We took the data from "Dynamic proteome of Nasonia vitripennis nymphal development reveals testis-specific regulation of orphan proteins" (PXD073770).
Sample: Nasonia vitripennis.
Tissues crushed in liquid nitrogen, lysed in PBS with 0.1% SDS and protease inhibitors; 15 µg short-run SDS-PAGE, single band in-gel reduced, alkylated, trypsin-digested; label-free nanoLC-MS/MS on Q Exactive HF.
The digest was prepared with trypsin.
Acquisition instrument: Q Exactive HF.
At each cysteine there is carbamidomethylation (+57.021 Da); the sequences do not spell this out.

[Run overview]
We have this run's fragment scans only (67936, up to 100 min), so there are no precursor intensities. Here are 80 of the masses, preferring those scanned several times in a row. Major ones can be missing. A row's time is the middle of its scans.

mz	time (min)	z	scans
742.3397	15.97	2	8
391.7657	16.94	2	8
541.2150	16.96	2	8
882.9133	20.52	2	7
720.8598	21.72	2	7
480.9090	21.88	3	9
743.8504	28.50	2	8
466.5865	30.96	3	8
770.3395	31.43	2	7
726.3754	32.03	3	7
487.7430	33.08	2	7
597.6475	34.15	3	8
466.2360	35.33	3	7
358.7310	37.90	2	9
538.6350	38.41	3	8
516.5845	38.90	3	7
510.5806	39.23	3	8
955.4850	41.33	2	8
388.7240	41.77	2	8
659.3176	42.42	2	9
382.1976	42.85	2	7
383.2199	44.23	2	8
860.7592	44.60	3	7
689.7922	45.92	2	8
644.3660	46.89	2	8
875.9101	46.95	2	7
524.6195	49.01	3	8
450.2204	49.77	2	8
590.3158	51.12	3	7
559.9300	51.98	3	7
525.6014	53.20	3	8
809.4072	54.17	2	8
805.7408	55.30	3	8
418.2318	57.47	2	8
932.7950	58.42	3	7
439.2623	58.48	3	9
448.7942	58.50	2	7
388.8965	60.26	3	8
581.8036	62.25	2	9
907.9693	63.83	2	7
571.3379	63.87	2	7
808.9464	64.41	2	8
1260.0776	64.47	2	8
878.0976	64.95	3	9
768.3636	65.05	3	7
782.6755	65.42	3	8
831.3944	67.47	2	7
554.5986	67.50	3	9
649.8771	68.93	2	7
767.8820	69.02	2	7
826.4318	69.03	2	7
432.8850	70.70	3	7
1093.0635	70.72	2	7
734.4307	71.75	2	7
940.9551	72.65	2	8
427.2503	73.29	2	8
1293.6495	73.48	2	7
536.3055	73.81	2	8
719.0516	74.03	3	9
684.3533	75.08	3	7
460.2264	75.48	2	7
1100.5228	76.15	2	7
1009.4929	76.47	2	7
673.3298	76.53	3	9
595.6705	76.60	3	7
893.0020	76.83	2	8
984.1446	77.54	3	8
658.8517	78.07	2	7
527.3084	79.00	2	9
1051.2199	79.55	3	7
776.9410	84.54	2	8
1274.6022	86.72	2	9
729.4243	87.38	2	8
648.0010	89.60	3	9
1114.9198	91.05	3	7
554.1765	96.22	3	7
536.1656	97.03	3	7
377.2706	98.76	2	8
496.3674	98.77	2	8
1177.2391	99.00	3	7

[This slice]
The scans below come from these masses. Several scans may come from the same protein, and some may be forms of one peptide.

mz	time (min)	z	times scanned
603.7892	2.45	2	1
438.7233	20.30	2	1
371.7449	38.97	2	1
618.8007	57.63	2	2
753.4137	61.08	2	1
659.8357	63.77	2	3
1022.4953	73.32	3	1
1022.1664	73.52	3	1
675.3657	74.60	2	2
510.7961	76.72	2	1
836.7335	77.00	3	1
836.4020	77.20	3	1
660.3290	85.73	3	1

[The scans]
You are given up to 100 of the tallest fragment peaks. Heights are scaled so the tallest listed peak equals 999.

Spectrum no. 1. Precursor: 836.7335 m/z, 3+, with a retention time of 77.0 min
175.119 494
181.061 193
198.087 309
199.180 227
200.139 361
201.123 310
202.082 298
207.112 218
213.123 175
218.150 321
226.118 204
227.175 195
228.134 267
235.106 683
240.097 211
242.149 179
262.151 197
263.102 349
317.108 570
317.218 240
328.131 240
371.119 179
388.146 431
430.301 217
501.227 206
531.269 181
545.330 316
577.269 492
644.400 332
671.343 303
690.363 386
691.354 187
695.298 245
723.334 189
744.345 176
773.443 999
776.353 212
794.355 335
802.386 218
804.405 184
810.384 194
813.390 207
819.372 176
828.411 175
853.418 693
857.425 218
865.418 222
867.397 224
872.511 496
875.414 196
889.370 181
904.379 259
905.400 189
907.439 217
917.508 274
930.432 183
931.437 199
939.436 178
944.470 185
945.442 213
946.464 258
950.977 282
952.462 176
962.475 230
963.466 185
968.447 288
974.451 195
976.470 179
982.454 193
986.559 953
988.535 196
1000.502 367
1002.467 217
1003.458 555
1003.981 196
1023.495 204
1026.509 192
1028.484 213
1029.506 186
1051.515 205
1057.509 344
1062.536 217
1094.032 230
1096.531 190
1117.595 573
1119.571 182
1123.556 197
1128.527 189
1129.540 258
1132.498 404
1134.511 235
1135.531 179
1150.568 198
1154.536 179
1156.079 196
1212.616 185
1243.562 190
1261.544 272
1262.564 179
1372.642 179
Fragment annotation:
  218.150 y2
  317.218 y3
  430.301 y4
  545.330 y5
  644.400 y6
  773.443 y7
  872.511 y8
  986.559 y9
  1117.595 y10
  202.082 b2
  317.108 b3
  388.146 b4
  501.227 b5
  744.345 b7
  904.379 b8
  1003.458 b9
  1132.498 b10
  1261.544 b11
  695.298 b12²⁺
  200.139 y2-H2O
  201.123 y2-NH3
  1051.515 y18-NH3²⁺
  371.119 b4-NH3
Best hit: SNDAIDKCVEEQMNVEVDLVAK selected as M+2 95%
From: Uncharacterized protein (100679541, A0A7M7GDR0)

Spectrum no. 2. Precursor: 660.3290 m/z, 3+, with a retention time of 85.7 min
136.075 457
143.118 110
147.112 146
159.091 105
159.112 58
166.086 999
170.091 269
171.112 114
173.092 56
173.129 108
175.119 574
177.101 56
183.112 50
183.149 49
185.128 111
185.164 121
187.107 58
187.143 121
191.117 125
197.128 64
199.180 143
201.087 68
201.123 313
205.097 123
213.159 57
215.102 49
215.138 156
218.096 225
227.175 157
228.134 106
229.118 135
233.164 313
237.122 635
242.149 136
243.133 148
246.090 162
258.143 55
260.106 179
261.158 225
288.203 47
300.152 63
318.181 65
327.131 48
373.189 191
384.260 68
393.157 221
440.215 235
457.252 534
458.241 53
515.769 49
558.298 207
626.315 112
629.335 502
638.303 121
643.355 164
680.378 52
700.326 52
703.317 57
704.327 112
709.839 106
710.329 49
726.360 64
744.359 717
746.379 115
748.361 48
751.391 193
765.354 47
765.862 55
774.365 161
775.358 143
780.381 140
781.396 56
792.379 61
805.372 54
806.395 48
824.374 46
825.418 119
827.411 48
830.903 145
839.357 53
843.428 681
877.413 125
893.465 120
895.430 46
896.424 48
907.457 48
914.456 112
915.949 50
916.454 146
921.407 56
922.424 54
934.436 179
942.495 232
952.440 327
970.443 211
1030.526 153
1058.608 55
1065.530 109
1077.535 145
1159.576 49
Fragment annotation:
  175.119 y1
  780.381 y6
  893.465 y7
  1030.526 y8
  515.769 y8²⁺
  1159.576 y9
  709.839 y11²⁺
  774.365 y12²⁺
  830.903 y13²⁺
  915.949 y15²⁺
  205.097 b2
  318.181 b3
  765.354 y12-H2O²⁺
  177.101 a2
  765.862 y12-H2O²⁺ M+1
  916.454 y15²⁺ M+1
Best hit: FGLLEMQEHLETFLDR selected as M+1 90%
From: Protein furry (A0A7M7HDD2)

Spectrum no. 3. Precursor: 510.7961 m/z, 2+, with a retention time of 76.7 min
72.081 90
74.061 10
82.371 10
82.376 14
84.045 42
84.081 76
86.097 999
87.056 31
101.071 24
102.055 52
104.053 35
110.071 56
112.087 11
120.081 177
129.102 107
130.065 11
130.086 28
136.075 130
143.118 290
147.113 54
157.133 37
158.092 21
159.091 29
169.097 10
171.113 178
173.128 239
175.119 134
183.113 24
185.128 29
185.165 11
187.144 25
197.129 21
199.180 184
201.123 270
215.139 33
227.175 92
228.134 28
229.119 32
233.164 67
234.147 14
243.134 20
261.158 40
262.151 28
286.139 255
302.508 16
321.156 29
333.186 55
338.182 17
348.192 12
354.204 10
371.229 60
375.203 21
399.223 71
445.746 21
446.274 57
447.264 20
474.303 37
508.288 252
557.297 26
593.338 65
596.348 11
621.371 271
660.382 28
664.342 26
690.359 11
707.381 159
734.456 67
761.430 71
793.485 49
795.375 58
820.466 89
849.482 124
Fragment annotation:
  175.119 y1
  262.151 y2
  333.186 y3
  446.274 y4
  593.338 y5
  707.381 y6
  820.466 y7
  201.123 b2
  158.092 y1-NH3
  690.359 y6-NH3
  183.113 b2-H2O
  173.128 a2
  157.133 internal LA-CO
  185.128 internal LA
  199.180 internal LI-CO
  227.175 internal LI
  228.134 internal IN
  233.164 internal FL-CO
  261.158 internal FL
  375.203 internal INF
  86.097 immonium L/I
  87.056 immonium N
  112.087 immonium R-NH3
  120.081 immonium F
Best hit: SLINFLASR 99%
From: Protein furry (A0A7M7HDD2)

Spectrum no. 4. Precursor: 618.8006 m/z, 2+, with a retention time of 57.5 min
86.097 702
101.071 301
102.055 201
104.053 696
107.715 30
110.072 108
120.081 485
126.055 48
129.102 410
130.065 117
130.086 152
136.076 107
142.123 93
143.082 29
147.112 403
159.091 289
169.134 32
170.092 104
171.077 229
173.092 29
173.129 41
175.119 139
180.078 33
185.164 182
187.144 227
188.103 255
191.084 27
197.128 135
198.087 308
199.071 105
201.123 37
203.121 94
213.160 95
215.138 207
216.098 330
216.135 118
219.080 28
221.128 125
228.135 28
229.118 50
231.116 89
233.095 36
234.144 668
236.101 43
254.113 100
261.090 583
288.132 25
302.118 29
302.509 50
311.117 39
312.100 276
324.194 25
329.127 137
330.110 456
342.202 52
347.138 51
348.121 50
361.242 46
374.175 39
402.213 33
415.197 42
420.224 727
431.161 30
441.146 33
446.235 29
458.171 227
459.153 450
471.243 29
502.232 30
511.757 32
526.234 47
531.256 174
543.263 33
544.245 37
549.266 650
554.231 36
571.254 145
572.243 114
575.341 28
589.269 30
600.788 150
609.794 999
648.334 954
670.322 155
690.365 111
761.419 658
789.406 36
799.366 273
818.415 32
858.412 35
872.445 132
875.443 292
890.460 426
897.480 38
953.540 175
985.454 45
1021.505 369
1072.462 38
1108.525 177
Fragment annotation:
  147.112 y1
  234.144 y2
  420.224 y3
  549.266 y4
  648.334 y5
  761.419 y6
  890.460 y7
  1021.505 y8
  1108.525 y9
  216.098 b2
  347.138 b3
  589.269 b5
  129.102 y1-H2O
  130.086 y1-NH3
  216.135 y2-H2O
  402.213 y3-H2O
  531.256 y4-H2O
  872.445 y7-H2O
  198.087 b2-H2O
  199.071 b2-NH3
  329.127 b3-H2O
  330.110 b3-NH3
  458.171 b4-H2O
  459.153 b4-NH3
  571.254 b5-H2O
  572.243 b5-NH3
  670.322 b6-H2O
  799.366 b7-H2O
  101.071 a1
  188.103 a2
  609.794 precursor-H2O²⁺
  185.164 internal IV-CO
  191.084 internal SM-CO
  201.123 internal VE-CO
  213.160 internal IV
  219.080 internal SM
  229.118 internal VE
  233.095 internal ME-CO
  261.090 internal ME
  324.194 internal EIV-H2O
  342.202 internal EIV
  348.121 internal SME
  374.175 internal MEI
  415.197 internal VEW
  471.243 internal EIVE
  502.232 internal VEWS
  86.097 immonium L/I
  102.055 immonium E
  104.053 immonium M
  159.091 immonium W
Best hit: QSMEIVEWSK 99%
From: Uncharacterized protein (100679541, A0A7M7GDR0)

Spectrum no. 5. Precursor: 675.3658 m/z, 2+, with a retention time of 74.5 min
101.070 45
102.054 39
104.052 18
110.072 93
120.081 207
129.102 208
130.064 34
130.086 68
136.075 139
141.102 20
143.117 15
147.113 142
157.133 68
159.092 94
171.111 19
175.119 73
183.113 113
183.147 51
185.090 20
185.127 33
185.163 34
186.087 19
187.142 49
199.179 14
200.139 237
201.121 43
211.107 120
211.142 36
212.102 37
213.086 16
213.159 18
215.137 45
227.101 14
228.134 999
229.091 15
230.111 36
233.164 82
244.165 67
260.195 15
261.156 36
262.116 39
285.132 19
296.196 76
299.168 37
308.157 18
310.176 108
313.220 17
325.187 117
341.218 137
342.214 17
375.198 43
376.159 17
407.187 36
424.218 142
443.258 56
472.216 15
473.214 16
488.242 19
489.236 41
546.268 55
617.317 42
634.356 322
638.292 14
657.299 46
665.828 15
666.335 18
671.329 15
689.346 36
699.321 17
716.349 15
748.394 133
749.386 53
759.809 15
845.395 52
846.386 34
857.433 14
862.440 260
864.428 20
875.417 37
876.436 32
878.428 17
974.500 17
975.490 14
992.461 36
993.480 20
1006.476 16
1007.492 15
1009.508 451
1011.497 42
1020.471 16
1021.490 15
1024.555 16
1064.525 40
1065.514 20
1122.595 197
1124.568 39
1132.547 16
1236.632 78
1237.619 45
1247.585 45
Fragment annotation:
  147.113 y1
  310.176 y2
  424.218 y3
  634.356 y5
  748.394 y6
  862.440 y7
  1009.508 y8
  1122.595 y9
  1236.632 y10
  228.134 b2
  341.218 b3
  129.102 y1-H2O
  130.086 y1-NH3
  211.107 b2-NH3
  200.139 a2
  313.220 a3
  183.147 internal PL-CO
  211.142 internal PL
  212.102 internal NP
  229.091 internal NN
  325.187 internal NPL
  376.159 internal FNN
  473.214 internal FNNP
  120.081 immonium F
  136.075 immonium Y
Best hit: INIFNNPLNYK 99%
From: Uncharacterized protein (100679541, A0A7M7GDR0)

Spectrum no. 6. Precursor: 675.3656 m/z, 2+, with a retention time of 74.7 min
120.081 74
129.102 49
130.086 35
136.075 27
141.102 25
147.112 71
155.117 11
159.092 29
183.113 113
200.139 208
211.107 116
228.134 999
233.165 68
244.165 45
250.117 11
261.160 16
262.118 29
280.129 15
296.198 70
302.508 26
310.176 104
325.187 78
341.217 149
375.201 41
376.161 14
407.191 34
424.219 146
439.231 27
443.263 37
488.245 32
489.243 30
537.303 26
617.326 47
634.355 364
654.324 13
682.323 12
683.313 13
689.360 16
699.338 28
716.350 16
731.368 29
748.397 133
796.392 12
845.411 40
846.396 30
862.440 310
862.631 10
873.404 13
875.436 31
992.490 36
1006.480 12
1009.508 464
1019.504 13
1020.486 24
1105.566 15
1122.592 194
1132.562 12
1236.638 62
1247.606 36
Same precursor as scan 5 and at about the same time. Shared peaks include scan 5's y2, y3, y5, y6, y7, y8, y9 and y10.
Fragment annotation:
  147.112 y1
  310.176 y2
  424.219 y3
  537.303 y4
  634.355 y5
  748.397 y6
  862.440 y7
  1009.508 y8
  1122.592 y9
  1236.638 y10
  228.134 b2
  341.217 b3
  129.102 y1-H2O
  130.086 y1-NH3
  407.191 y3-NH3
  617.326 y5-NH3
  731.368 y6-NH3
  845.411 y7-NH3
  992.490 y8-NH3
  1105.566 y9-NH3
  211.107 b2-NH3
  699.338 b6-NH3
  796.392 b7-NH3
  200.139 a2
  233.165 internal IF-CO
  261.160 internal IF
  262.118 internal FN
  325.187 internal NPL
  375.201 internal NIF
  376.161 internal FNN
  439.231 internal NNPL
  489.243 internal NIFN
  120.081 immonium F
  136.075 immonium Y
Best hit: INIFNNPLNYK 99%
From: Uncharacterized protein (100679541, A0A7M7GDR0)

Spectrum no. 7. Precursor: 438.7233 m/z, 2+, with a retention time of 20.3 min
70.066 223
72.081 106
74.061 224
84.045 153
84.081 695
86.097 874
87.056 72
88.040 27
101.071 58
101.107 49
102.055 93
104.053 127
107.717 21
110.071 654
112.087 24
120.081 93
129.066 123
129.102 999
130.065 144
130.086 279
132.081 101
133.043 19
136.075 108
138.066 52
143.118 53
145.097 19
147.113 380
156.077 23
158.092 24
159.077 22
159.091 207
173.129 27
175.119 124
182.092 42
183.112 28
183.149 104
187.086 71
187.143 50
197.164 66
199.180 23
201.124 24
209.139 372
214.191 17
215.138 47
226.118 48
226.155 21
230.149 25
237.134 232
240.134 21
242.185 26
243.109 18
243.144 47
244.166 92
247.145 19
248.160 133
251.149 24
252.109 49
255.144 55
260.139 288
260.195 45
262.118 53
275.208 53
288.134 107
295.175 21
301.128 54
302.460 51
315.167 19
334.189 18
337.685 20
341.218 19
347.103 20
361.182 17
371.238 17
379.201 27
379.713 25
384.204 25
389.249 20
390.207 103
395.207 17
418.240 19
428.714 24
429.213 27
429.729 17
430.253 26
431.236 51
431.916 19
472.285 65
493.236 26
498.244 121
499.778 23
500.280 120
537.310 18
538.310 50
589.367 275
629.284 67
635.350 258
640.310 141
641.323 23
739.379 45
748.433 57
Fragment annotation:
  147.113 y1
  248.160 y2
  379.201 y3
  640.310 y5
  739.379 y6
  237.134 b2
  384.204 b3
  498.244 b4
  629.284 b5
  129.102 y1-H2O
  130.086 y1-NH3
  230.149 y2-H2O
  209.139 a2
  72.081 immonium V
  74.061 immonium T
  84.081 immonium K-NH3
  87.056 immonium N
  101.107 immonium K
  104.053 immonium M
  110.071 immonium H
  120.081 immonium F
Best hit: HVFNMTK 99%
From: Uncharacterized protein (100679541, A0A7M7GDR0)

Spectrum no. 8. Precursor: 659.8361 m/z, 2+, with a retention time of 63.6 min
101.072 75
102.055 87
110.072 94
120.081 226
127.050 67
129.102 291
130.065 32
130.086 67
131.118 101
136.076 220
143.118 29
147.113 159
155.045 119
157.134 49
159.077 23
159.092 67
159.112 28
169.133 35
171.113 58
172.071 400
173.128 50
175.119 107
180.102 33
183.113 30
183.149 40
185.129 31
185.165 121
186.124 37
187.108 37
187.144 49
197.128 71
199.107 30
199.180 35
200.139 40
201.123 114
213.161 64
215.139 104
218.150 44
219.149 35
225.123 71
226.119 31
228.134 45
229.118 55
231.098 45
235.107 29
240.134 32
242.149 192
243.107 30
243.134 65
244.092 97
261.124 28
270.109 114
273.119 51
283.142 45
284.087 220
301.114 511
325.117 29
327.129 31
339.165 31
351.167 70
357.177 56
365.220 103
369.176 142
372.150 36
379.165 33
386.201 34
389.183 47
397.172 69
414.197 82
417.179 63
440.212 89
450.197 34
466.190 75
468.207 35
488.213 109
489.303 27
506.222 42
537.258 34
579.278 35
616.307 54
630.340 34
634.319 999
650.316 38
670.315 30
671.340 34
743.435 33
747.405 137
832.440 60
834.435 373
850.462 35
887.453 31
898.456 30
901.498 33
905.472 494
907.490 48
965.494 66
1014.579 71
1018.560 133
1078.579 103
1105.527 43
Fragment annotation:
  147.113 y1
  218.150 y2
  365.220 y3
  634.319 y6
  747.405 y7
  834.435 y8
  905.472 y9
  1018.560 y10
  172.071 b2
  301.114 b3
  414.197 b4
  129.102 y1-H2O
  130.086 y1-NH3
  200.139 y2-H2O
  201.123 y2-NH3
  616.307 y6-H2O
  887.453 y9-H2O
  155.045 b2-NH3
  284.087 b3-NH3
  397.172 b4-NH3
  468.207 b5-NH3
  273.119 a3
  386.201 a4
  157.134 internal LA-CO
  159.077 internal AS
  185.129 internal LA
  215.139 internal EL-CO
  225.123 internal EL-H2O
  243.134 internal EL
  244.092 internal NE
  270.109 internal PGD
  339.165 internal NEL-H2O
  357.177 internal NEL
  417.179 internal PGDF
  488.213 internal PGDFA
  102.055 immonium E
  120.081 immonium F
Best hit: GNELASLPGDFAK 99%
From: Uncharacterized protein (100679541, A0A7M7GDR0)

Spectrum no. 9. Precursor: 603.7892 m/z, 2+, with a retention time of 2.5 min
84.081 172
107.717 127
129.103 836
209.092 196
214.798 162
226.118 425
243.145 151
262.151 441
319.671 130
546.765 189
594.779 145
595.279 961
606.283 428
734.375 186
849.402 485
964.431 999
Fragment annotation:
  262.151 y2
  606.283 y5
  734.375 y6
  849.402 y7
  964.431 y8
  546.765 y9²⁺
  243.145 b2
  226.118 b2-NH3
  594.779 precursor-H2O²⁺
  595.279 precursor-NH3²⁺
  84.081 immonium K-NH3
Best hit: NKDDKTNESR 99%
From: Uncharacterized protein (100679541, A0A7M7GDR0)

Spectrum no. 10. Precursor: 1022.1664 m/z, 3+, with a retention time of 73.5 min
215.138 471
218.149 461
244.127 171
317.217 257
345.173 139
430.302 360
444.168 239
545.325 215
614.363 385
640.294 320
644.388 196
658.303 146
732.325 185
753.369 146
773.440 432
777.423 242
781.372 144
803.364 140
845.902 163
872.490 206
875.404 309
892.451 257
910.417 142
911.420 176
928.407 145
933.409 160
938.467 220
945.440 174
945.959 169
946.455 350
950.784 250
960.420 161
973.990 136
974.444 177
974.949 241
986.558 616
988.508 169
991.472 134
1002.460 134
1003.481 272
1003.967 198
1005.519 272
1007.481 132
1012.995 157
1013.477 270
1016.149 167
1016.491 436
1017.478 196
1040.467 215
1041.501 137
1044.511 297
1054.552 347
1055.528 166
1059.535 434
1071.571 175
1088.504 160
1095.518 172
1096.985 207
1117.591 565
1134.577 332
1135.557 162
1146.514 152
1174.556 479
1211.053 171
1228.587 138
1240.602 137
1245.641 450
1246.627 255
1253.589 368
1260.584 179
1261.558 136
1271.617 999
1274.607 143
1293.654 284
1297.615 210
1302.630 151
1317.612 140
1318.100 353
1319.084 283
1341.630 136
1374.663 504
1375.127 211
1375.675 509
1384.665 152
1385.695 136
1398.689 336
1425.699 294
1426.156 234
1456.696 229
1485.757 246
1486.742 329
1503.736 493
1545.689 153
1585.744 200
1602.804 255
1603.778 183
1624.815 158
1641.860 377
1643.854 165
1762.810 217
Fragment annotation:
  218.149 y2
  317.217 y3
  430.302 y4
  545.325 y5
  644.388 y6
  773.440 y7
  986.558 y9
  1117.591 y10
  1245.641 y11
  1503.736 y13
  1602.804 y14
  1762.810 y15
  945.959 y16²⁺
  1003.481 y17²⁺
  1253.589 y22²⁺
  1425.699 y25²⁺
  950.784 y25³⁺
  215.138 b2
  875.404 b8
  946.455 b9
  1059.535 b10
  1174.556 b11
  1302.630 b12
  781.372 b14²⁺
  845.902 b15²⁺
  910.417 b16²⁺
  974.444 b17²⁺
  1096.985 b19²⁺
  1146.514 b20²⁺
  1211.053 b21²⁺
  1260.584 b22²⁺
  1318.100 b23²⁺
  1374.663 b24²⁺
  1041.501 b10-H2O
  1016.149 precursor-H2O³⁺
  1016.491 precursor-NH3³⁺
  244.127 internal DK
  974.949 b17²⁺ M+1
Best hit: TITDKSNDAIDKCVEEQMNVEVDLVAK 99%
From: Uncharacterized protein (100679541, A0A7M7GDR0)

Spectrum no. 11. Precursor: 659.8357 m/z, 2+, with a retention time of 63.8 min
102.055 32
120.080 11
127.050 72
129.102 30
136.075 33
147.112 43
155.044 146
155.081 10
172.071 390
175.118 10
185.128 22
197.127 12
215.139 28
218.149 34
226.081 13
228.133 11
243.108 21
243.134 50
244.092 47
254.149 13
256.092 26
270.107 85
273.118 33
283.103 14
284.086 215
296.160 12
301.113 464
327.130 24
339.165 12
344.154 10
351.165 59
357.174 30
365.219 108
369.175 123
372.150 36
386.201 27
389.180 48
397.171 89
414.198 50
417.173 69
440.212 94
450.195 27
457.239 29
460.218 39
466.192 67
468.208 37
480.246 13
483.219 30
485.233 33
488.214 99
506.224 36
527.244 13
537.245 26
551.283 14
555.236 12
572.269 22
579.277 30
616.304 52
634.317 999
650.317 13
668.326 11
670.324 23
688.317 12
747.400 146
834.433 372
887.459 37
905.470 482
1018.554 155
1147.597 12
Same precursor as scan 8 and at about the same time. The peaks in common include that scan's y1, y2, y3, y6, y7, y8, y9 and y10.
Fragment annotation:
  147.112 y1
  218.149 y2
  365.219 y3
  480.246 y4
  634.317 y6
  747.400 y7
  834.433 y8
  905.470 y9
  1018.554 y10
  1147.597 y11
  172.071 b2
  301.113 b3
  414.198 b4
  485.233 b5
  572.269 b6
  129.102 y1-H2O
  616.304 y6-H2O
  887.459 y9-H2O
  155.044 b2-NH3
  283.103 b3-H2O
  284.086 b3-NH3
  397.171 b4-NH3
  468.208 b5-NH3
  555.236 b6-NH3
  668.326 b7-NH3
  273.118 a3
  386.201 a4
  457.239 a5
  155.081 internal PG
  185.128 internal LA
  215.139 internal EL-CO
  226.081 internal NE-H2O
  243.134 internal EL
  244.092 internal NE
  270.107 internal PGD
  339.165 internal NEL-H2O
  357.174 internal NEL
  417.173 internal PGDF
  488.214 internal PGDFA
  102.055 immonium E
  120.080 immonium F
Best hit: GNELASLPGDFAK 99%
From: Uncharacterized protein (100679541, A0A7M7GDR0)

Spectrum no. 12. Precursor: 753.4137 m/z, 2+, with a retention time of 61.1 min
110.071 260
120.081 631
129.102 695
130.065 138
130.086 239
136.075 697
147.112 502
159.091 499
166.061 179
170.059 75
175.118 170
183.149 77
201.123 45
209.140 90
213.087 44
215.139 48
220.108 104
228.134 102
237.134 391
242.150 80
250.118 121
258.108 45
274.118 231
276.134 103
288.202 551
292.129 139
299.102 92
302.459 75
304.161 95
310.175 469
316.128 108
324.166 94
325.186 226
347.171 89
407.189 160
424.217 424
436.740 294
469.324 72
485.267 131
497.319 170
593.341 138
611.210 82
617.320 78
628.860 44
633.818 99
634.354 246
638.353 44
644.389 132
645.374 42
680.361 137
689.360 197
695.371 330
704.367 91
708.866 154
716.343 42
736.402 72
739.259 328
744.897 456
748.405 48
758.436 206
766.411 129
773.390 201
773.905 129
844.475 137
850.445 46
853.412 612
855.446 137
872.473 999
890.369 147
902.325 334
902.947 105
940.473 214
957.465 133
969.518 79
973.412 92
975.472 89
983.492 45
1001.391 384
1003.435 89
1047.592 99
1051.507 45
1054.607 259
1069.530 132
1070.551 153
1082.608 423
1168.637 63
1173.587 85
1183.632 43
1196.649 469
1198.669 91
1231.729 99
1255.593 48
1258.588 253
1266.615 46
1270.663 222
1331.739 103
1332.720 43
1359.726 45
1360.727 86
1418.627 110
Compared with scan 5, the neutral mass is about 156.10 Da heavier. The peaks in common include scan 5's y1, y2, y3, y5 and y6. Moved by the same mass: that scan's b3 to 497.319 (b4 here).
Fragment annotation:
  147.112 y1
  310.175 y2
  424.217 y3
  634.354 y5
  748.405 y6
  497.319 b4
  644.389 b5
  758.436 b6
  872.473 b7
  436.740 b7²⁺
  969.518 b8
  485.267 b8²⁺
  1082.608 b9
  1196.649 b10
  1359.726 b11
  680.361 b11²⁺
  129.102 y1-H2O
  130.086 y1-NH3
  407.189 y3-NH3
  855.446 b7-NH3
  469.324 a4
  844.475 a7
  1054.607 a9
  744.897 precursor-NH3²⁺
  325.186 internal NPL
  120.081 immonium F
  136.075 immonium Y
Best hit: RINIFNNPLNYK 99%
From: Uncharacterized protein (100679541, A0A7M7GDR0)

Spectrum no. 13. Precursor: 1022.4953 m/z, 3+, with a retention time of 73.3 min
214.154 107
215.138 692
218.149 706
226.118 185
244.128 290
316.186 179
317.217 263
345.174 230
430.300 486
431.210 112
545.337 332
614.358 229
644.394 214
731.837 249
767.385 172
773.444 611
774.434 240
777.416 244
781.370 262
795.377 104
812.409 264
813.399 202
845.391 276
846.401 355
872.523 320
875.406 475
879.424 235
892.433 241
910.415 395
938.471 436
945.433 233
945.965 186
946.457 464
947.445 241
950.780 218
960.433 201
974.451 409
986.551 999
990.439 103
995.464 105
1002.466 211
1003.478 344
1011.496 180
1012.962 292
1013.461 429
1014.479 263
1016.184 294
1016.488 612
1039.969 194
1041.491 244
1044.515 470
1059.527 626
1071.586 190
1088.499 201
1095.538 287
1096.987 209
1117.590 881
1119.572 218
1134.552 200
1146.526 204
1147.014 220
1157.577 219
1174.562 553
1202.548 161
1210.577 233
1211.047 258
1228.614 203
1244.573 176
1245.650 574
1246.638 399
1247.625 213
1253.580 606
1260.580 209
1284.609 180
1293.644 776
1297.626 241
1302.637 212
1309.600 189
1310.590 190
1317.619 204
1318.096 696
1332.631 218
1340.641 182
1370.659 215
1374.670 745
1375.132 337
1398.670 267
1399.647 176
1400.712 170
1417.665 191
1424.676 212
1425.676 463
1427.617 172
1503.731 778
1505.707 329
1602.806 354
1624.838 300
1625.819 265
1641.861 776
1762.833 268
Fragment annotation:
  218.149 y2
  317.217 y3
  430.300 y4
  644.394 y6
  773.444 y7
  986.551 y9
  1117.590 y10
  1245.650 y11
  1374.670 y12
  1503.731 y13
  1602.806 y14
  1762.833 y15
  945.965 y16²⁺
  1003.478 y17²⁺
  1095.538 y19²⁺
  1253.580 y22²⁺
  1317.619 y23²⁺
  1375.132 y24²⁺
  1425.676 y25²⁺
  950.780 y25³⁺
  215.138 b2
  316.186 b3
  431.210 b4
  875.406 b8
  946.457 b9
  1059.527 b10
  1174.562 b11
  1302.637 b12
  731.837 b13²⁺
  781.370 b14²⁺
  910.415 b16²⁺
  974.451 b17²⁺
  1039.969 b18²⁺
  1096.987 b19²⁺
  1146.526 b20²⁺
  1211.047 b21²⁺
  1260.580 b22²⁺
  1318.096 b23²⁺
  1228.614 y11-NH3
  1244.573 y22-H2O²⁺
  1202.548 b21-NH3²⁺
  1016.488 precursor-NH3³⁺
  244.128 internal DK
  345.174 internal TDK
Best hit: TITDKSNDAIDKCVEEQMNVEVDLVAK selected as M+1 99%
From: Uncharacterized protein (100679541, A0A7M7GDR0)

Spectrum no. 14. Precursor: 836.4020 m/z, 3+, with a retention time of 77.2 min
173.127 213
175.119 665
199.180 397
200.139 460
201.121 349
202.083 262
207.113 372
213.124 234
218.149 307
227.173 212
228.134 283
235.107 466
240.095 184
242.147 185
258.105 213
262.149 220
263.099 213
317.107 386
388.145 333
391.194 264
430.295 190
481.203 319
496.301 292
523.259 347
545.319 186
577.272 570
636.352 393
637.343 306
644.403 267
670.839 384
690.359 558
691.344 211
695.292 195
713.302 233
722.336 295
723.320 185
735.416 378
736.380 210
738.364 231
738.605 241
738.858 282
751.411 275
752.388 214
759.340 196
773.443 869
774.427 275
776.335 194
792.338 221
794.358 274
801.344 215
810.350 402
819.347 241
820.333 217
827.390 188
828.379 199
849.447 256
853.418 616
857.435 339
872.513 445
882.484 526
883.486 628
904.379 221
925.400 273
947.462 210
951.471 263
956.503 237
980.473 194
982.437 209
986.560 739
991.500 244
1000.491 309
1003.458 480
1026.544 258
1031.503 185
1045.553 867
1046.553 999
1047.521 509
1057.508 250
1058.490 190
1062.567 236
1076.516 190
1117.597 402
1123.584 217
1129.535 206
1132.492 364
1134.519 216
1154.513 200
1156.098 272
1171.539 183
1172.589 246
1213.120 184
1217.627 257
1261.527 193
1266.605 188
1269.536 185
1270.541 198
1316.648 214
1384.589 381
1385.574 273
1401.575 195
Fragment annotation:
  218.149 y2
  430.295 y4
  545.319 y5
  644.403 y6
  773.443 y7
  872.513 y8
  986.560 y9
  1117.597 y10
  202.083 b2
  317.107 b3
  388.145 b4
  904.379 b8
  1003.458 b9
  1132.492 b10
  1261.527 b11
  695.292 b12²⁺
  200.139 y2-H2O
  201.121 y2-NH3
  1171.539 b21-H2O²⁺
Best hit: SNDAIDKCVEEQMNVEVDLVAK selected as M+1 99%
From: Uncharacterized protein (100679541, A0A7M7GDR0)

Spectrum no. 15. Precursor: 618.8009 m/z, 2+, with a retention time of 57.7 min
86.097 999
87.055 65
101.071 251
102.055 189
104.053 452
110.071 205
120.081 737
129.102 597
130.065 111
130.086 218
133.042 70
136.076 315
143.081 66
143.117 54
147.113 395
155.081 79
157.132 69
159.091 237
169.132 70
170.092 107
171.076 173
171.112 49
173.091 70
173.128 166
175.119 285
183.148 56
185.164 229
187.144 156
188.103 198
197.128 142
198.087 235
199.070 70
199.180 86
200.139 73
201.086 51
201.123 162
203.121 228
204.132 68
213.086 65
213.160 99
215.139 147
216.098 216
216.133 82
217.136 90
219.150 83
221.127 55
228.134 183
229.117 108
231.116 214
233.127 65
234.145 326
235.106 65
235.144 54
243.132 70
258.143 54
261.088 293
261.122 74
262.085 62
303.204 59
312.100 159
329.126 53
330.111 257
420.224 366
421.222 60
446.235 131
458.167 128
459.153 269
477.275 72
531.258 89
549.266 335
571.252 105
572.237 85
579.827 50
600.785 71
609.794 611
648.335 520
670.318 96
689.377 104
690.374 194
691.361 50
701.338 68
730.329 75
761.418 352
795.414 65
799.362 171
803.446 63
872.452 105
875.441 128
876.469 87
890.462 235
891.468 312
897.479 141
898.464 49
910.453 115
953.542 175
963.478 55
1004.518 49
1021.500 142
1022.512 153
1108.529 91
The same precursor as scan 4 and at about the same time. The peaks in common include scan 4's y2, y3, y4, y5, y6, y7, y8 and y9.
Fragment annotation:
  147.113 y1
  234.145 y2
  420.224 y3
  549.266 y4
  648.335 y5
  761.418 y6
  890.462 y7
  1021.500 y8
  1108.529 y9
  216.098 b2
  129.102 y1-H2O
  130.086 y1-NH3
  216.133 y2-H2O
  531.258 y4-H2O
  872.452 y7-H2O
  198.087 b2-H2O
  199.070 b2-NH3
  329.126 b3-H2O
  330.111 b3-NH3
  458.167 b4-H2O
  459.153 b4-NH3
  571.252 b5-H2O
  572.237 b5-NH3
  670.318 b6-H2O
  799.362 b7-H2O
  101.071 a1
  188.103 a2
  609.794 precursor-H2O²⁺
  185.164 internal IV-CO
  201.123 internal VE-CO
  213.160 internal IV
  215.139 internal EI-CO
  229.117 internal VE
  243.132 internal EI
  261.088 internal ME
  86.097 immonium L/I
  102.055 immonium E
  104.053 immonium M
  159.091 immonium W
  1022.512 y8 M+1
Best hit: QSMEIVEWSK 99%
From: Uncharacterized protein (100679541, A0A7M7GDR0)

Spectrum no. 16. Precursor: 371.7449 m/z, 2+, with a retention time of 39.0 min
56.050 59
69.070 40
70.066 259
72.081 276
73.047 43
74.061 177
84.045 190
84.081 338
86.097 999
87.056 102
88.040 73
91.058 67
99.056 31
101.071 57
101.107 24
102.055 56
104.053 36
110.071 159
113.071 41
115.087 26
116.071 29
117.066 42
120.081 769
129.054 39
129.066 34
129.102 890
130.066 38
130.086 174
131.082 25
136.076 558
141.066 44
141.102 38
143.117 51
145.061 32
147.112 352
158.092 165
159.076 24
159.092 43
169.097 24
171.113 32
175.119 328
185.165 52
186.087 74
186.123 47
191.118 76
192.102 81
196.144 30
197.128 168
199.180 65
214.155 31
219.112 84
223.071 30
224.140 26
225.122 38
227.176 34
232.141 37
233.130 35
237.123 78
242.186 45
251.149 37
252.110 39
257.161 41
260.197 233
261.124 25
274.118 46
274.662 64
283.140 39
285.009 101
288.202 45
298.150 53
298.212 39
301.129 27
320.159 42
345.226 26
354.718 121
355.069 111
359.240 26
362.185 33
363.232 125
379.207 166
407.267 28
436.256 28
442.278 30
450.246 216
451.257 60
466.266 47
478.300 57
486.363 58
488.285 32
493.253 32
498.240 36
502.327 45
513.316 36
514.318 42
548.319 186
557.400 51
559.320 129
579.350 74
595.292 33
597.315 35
Fragment annotation:
  147.112 y1
  260.197 y2
  486.363 y4
  557.400 y5
  186.087 b2
  129.102 y1-H2O
  130.086 y1-NH3
  242.186 y2-H2O
  466.266 b5-NH3
  579.350 b6-NH3
  87.056 a1
  158.092 a2
  363.232 precursor-NH3²⁺
  298.212 internal ALL
  84.081 immonium K-NH3
  86.097 immonium L/I
  101.107 immonium K
Best hit: NAALLLK 95%
From: ADF-H domain-containing protein (A0A7M7Q117)

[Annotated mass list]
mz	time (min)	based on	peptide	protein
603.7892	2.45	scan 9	NKDDKTNESR	Uncharacterized protein (A0A7M7GDR0)
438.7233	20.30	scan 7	HVFNMTK	Uncharacterized protein (A0A7M7GDR0)
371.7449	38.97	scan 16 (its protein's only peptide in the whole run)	NAALLLK	ADF-H domain-containing protein (A0A7M7Q117) (rests on one peptide)
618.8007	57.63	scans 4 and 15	QSMEIVEWSK	Uncharacterized protein (A0A7M7GDR0)
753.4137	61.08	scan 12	RINIFNNPLNYK	Uncharacterized protein (A0A7M7GDR0)
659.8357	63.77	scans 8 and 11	GNELASLPGDFAK	Uncharacterized protein (A0A7M7GDR0)
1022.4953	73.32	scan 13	TITDKSNDAIDKCVEEQMNVEVDLVAK selected as M+1	Uncharacterized protein (A0A7M7GDR0)
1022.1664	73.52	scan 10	TITDKSNDAIDKCVEEQMNVEVDLVAK	Uncharacterized protein (A0A7M7GDR0)
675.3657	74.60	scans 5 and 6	INIFNNPLNYK	Uncharacterized protein (A0A7M7GDR0)
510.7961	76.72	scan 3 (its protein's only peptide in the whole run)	SLINFLASR	Protein furry (A0A7M7HDD2) (rests on one peptide)
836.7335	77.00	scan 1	SNDAIDKCVEEQMNVEVDLVAK selected as M+2	Uncharacterized protein (A0A7M7GDR0)
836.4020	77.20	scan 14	SNDAIDKCVEEQMNVEVDLVAK selected as M+1	Uncharacterized protein (A0A7M7GDR0)
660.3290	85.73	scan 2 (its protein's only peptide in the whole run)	FGLLEMQEHLETFLDR selected as M+1	Protein furry (A0A7M7HDD2) (rests on one peptide)

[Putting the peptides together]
- Scans 1, 4, 5, 6, 7, 8, 9, 10, 11, 12, 13, 14 and 15: 8 peptides of Uncharacterized protein (100679541, A0A7M7GDR0). These scans cover residues 171-183, 191-222, 228-234 and 241-267 of its 300 residues.
- Scans 2 and 3: 2 peptides of Protein furry (A0A7M7HDD2). These scans cover residues 2151-2159 and 3070-3085 of its 3316 residues.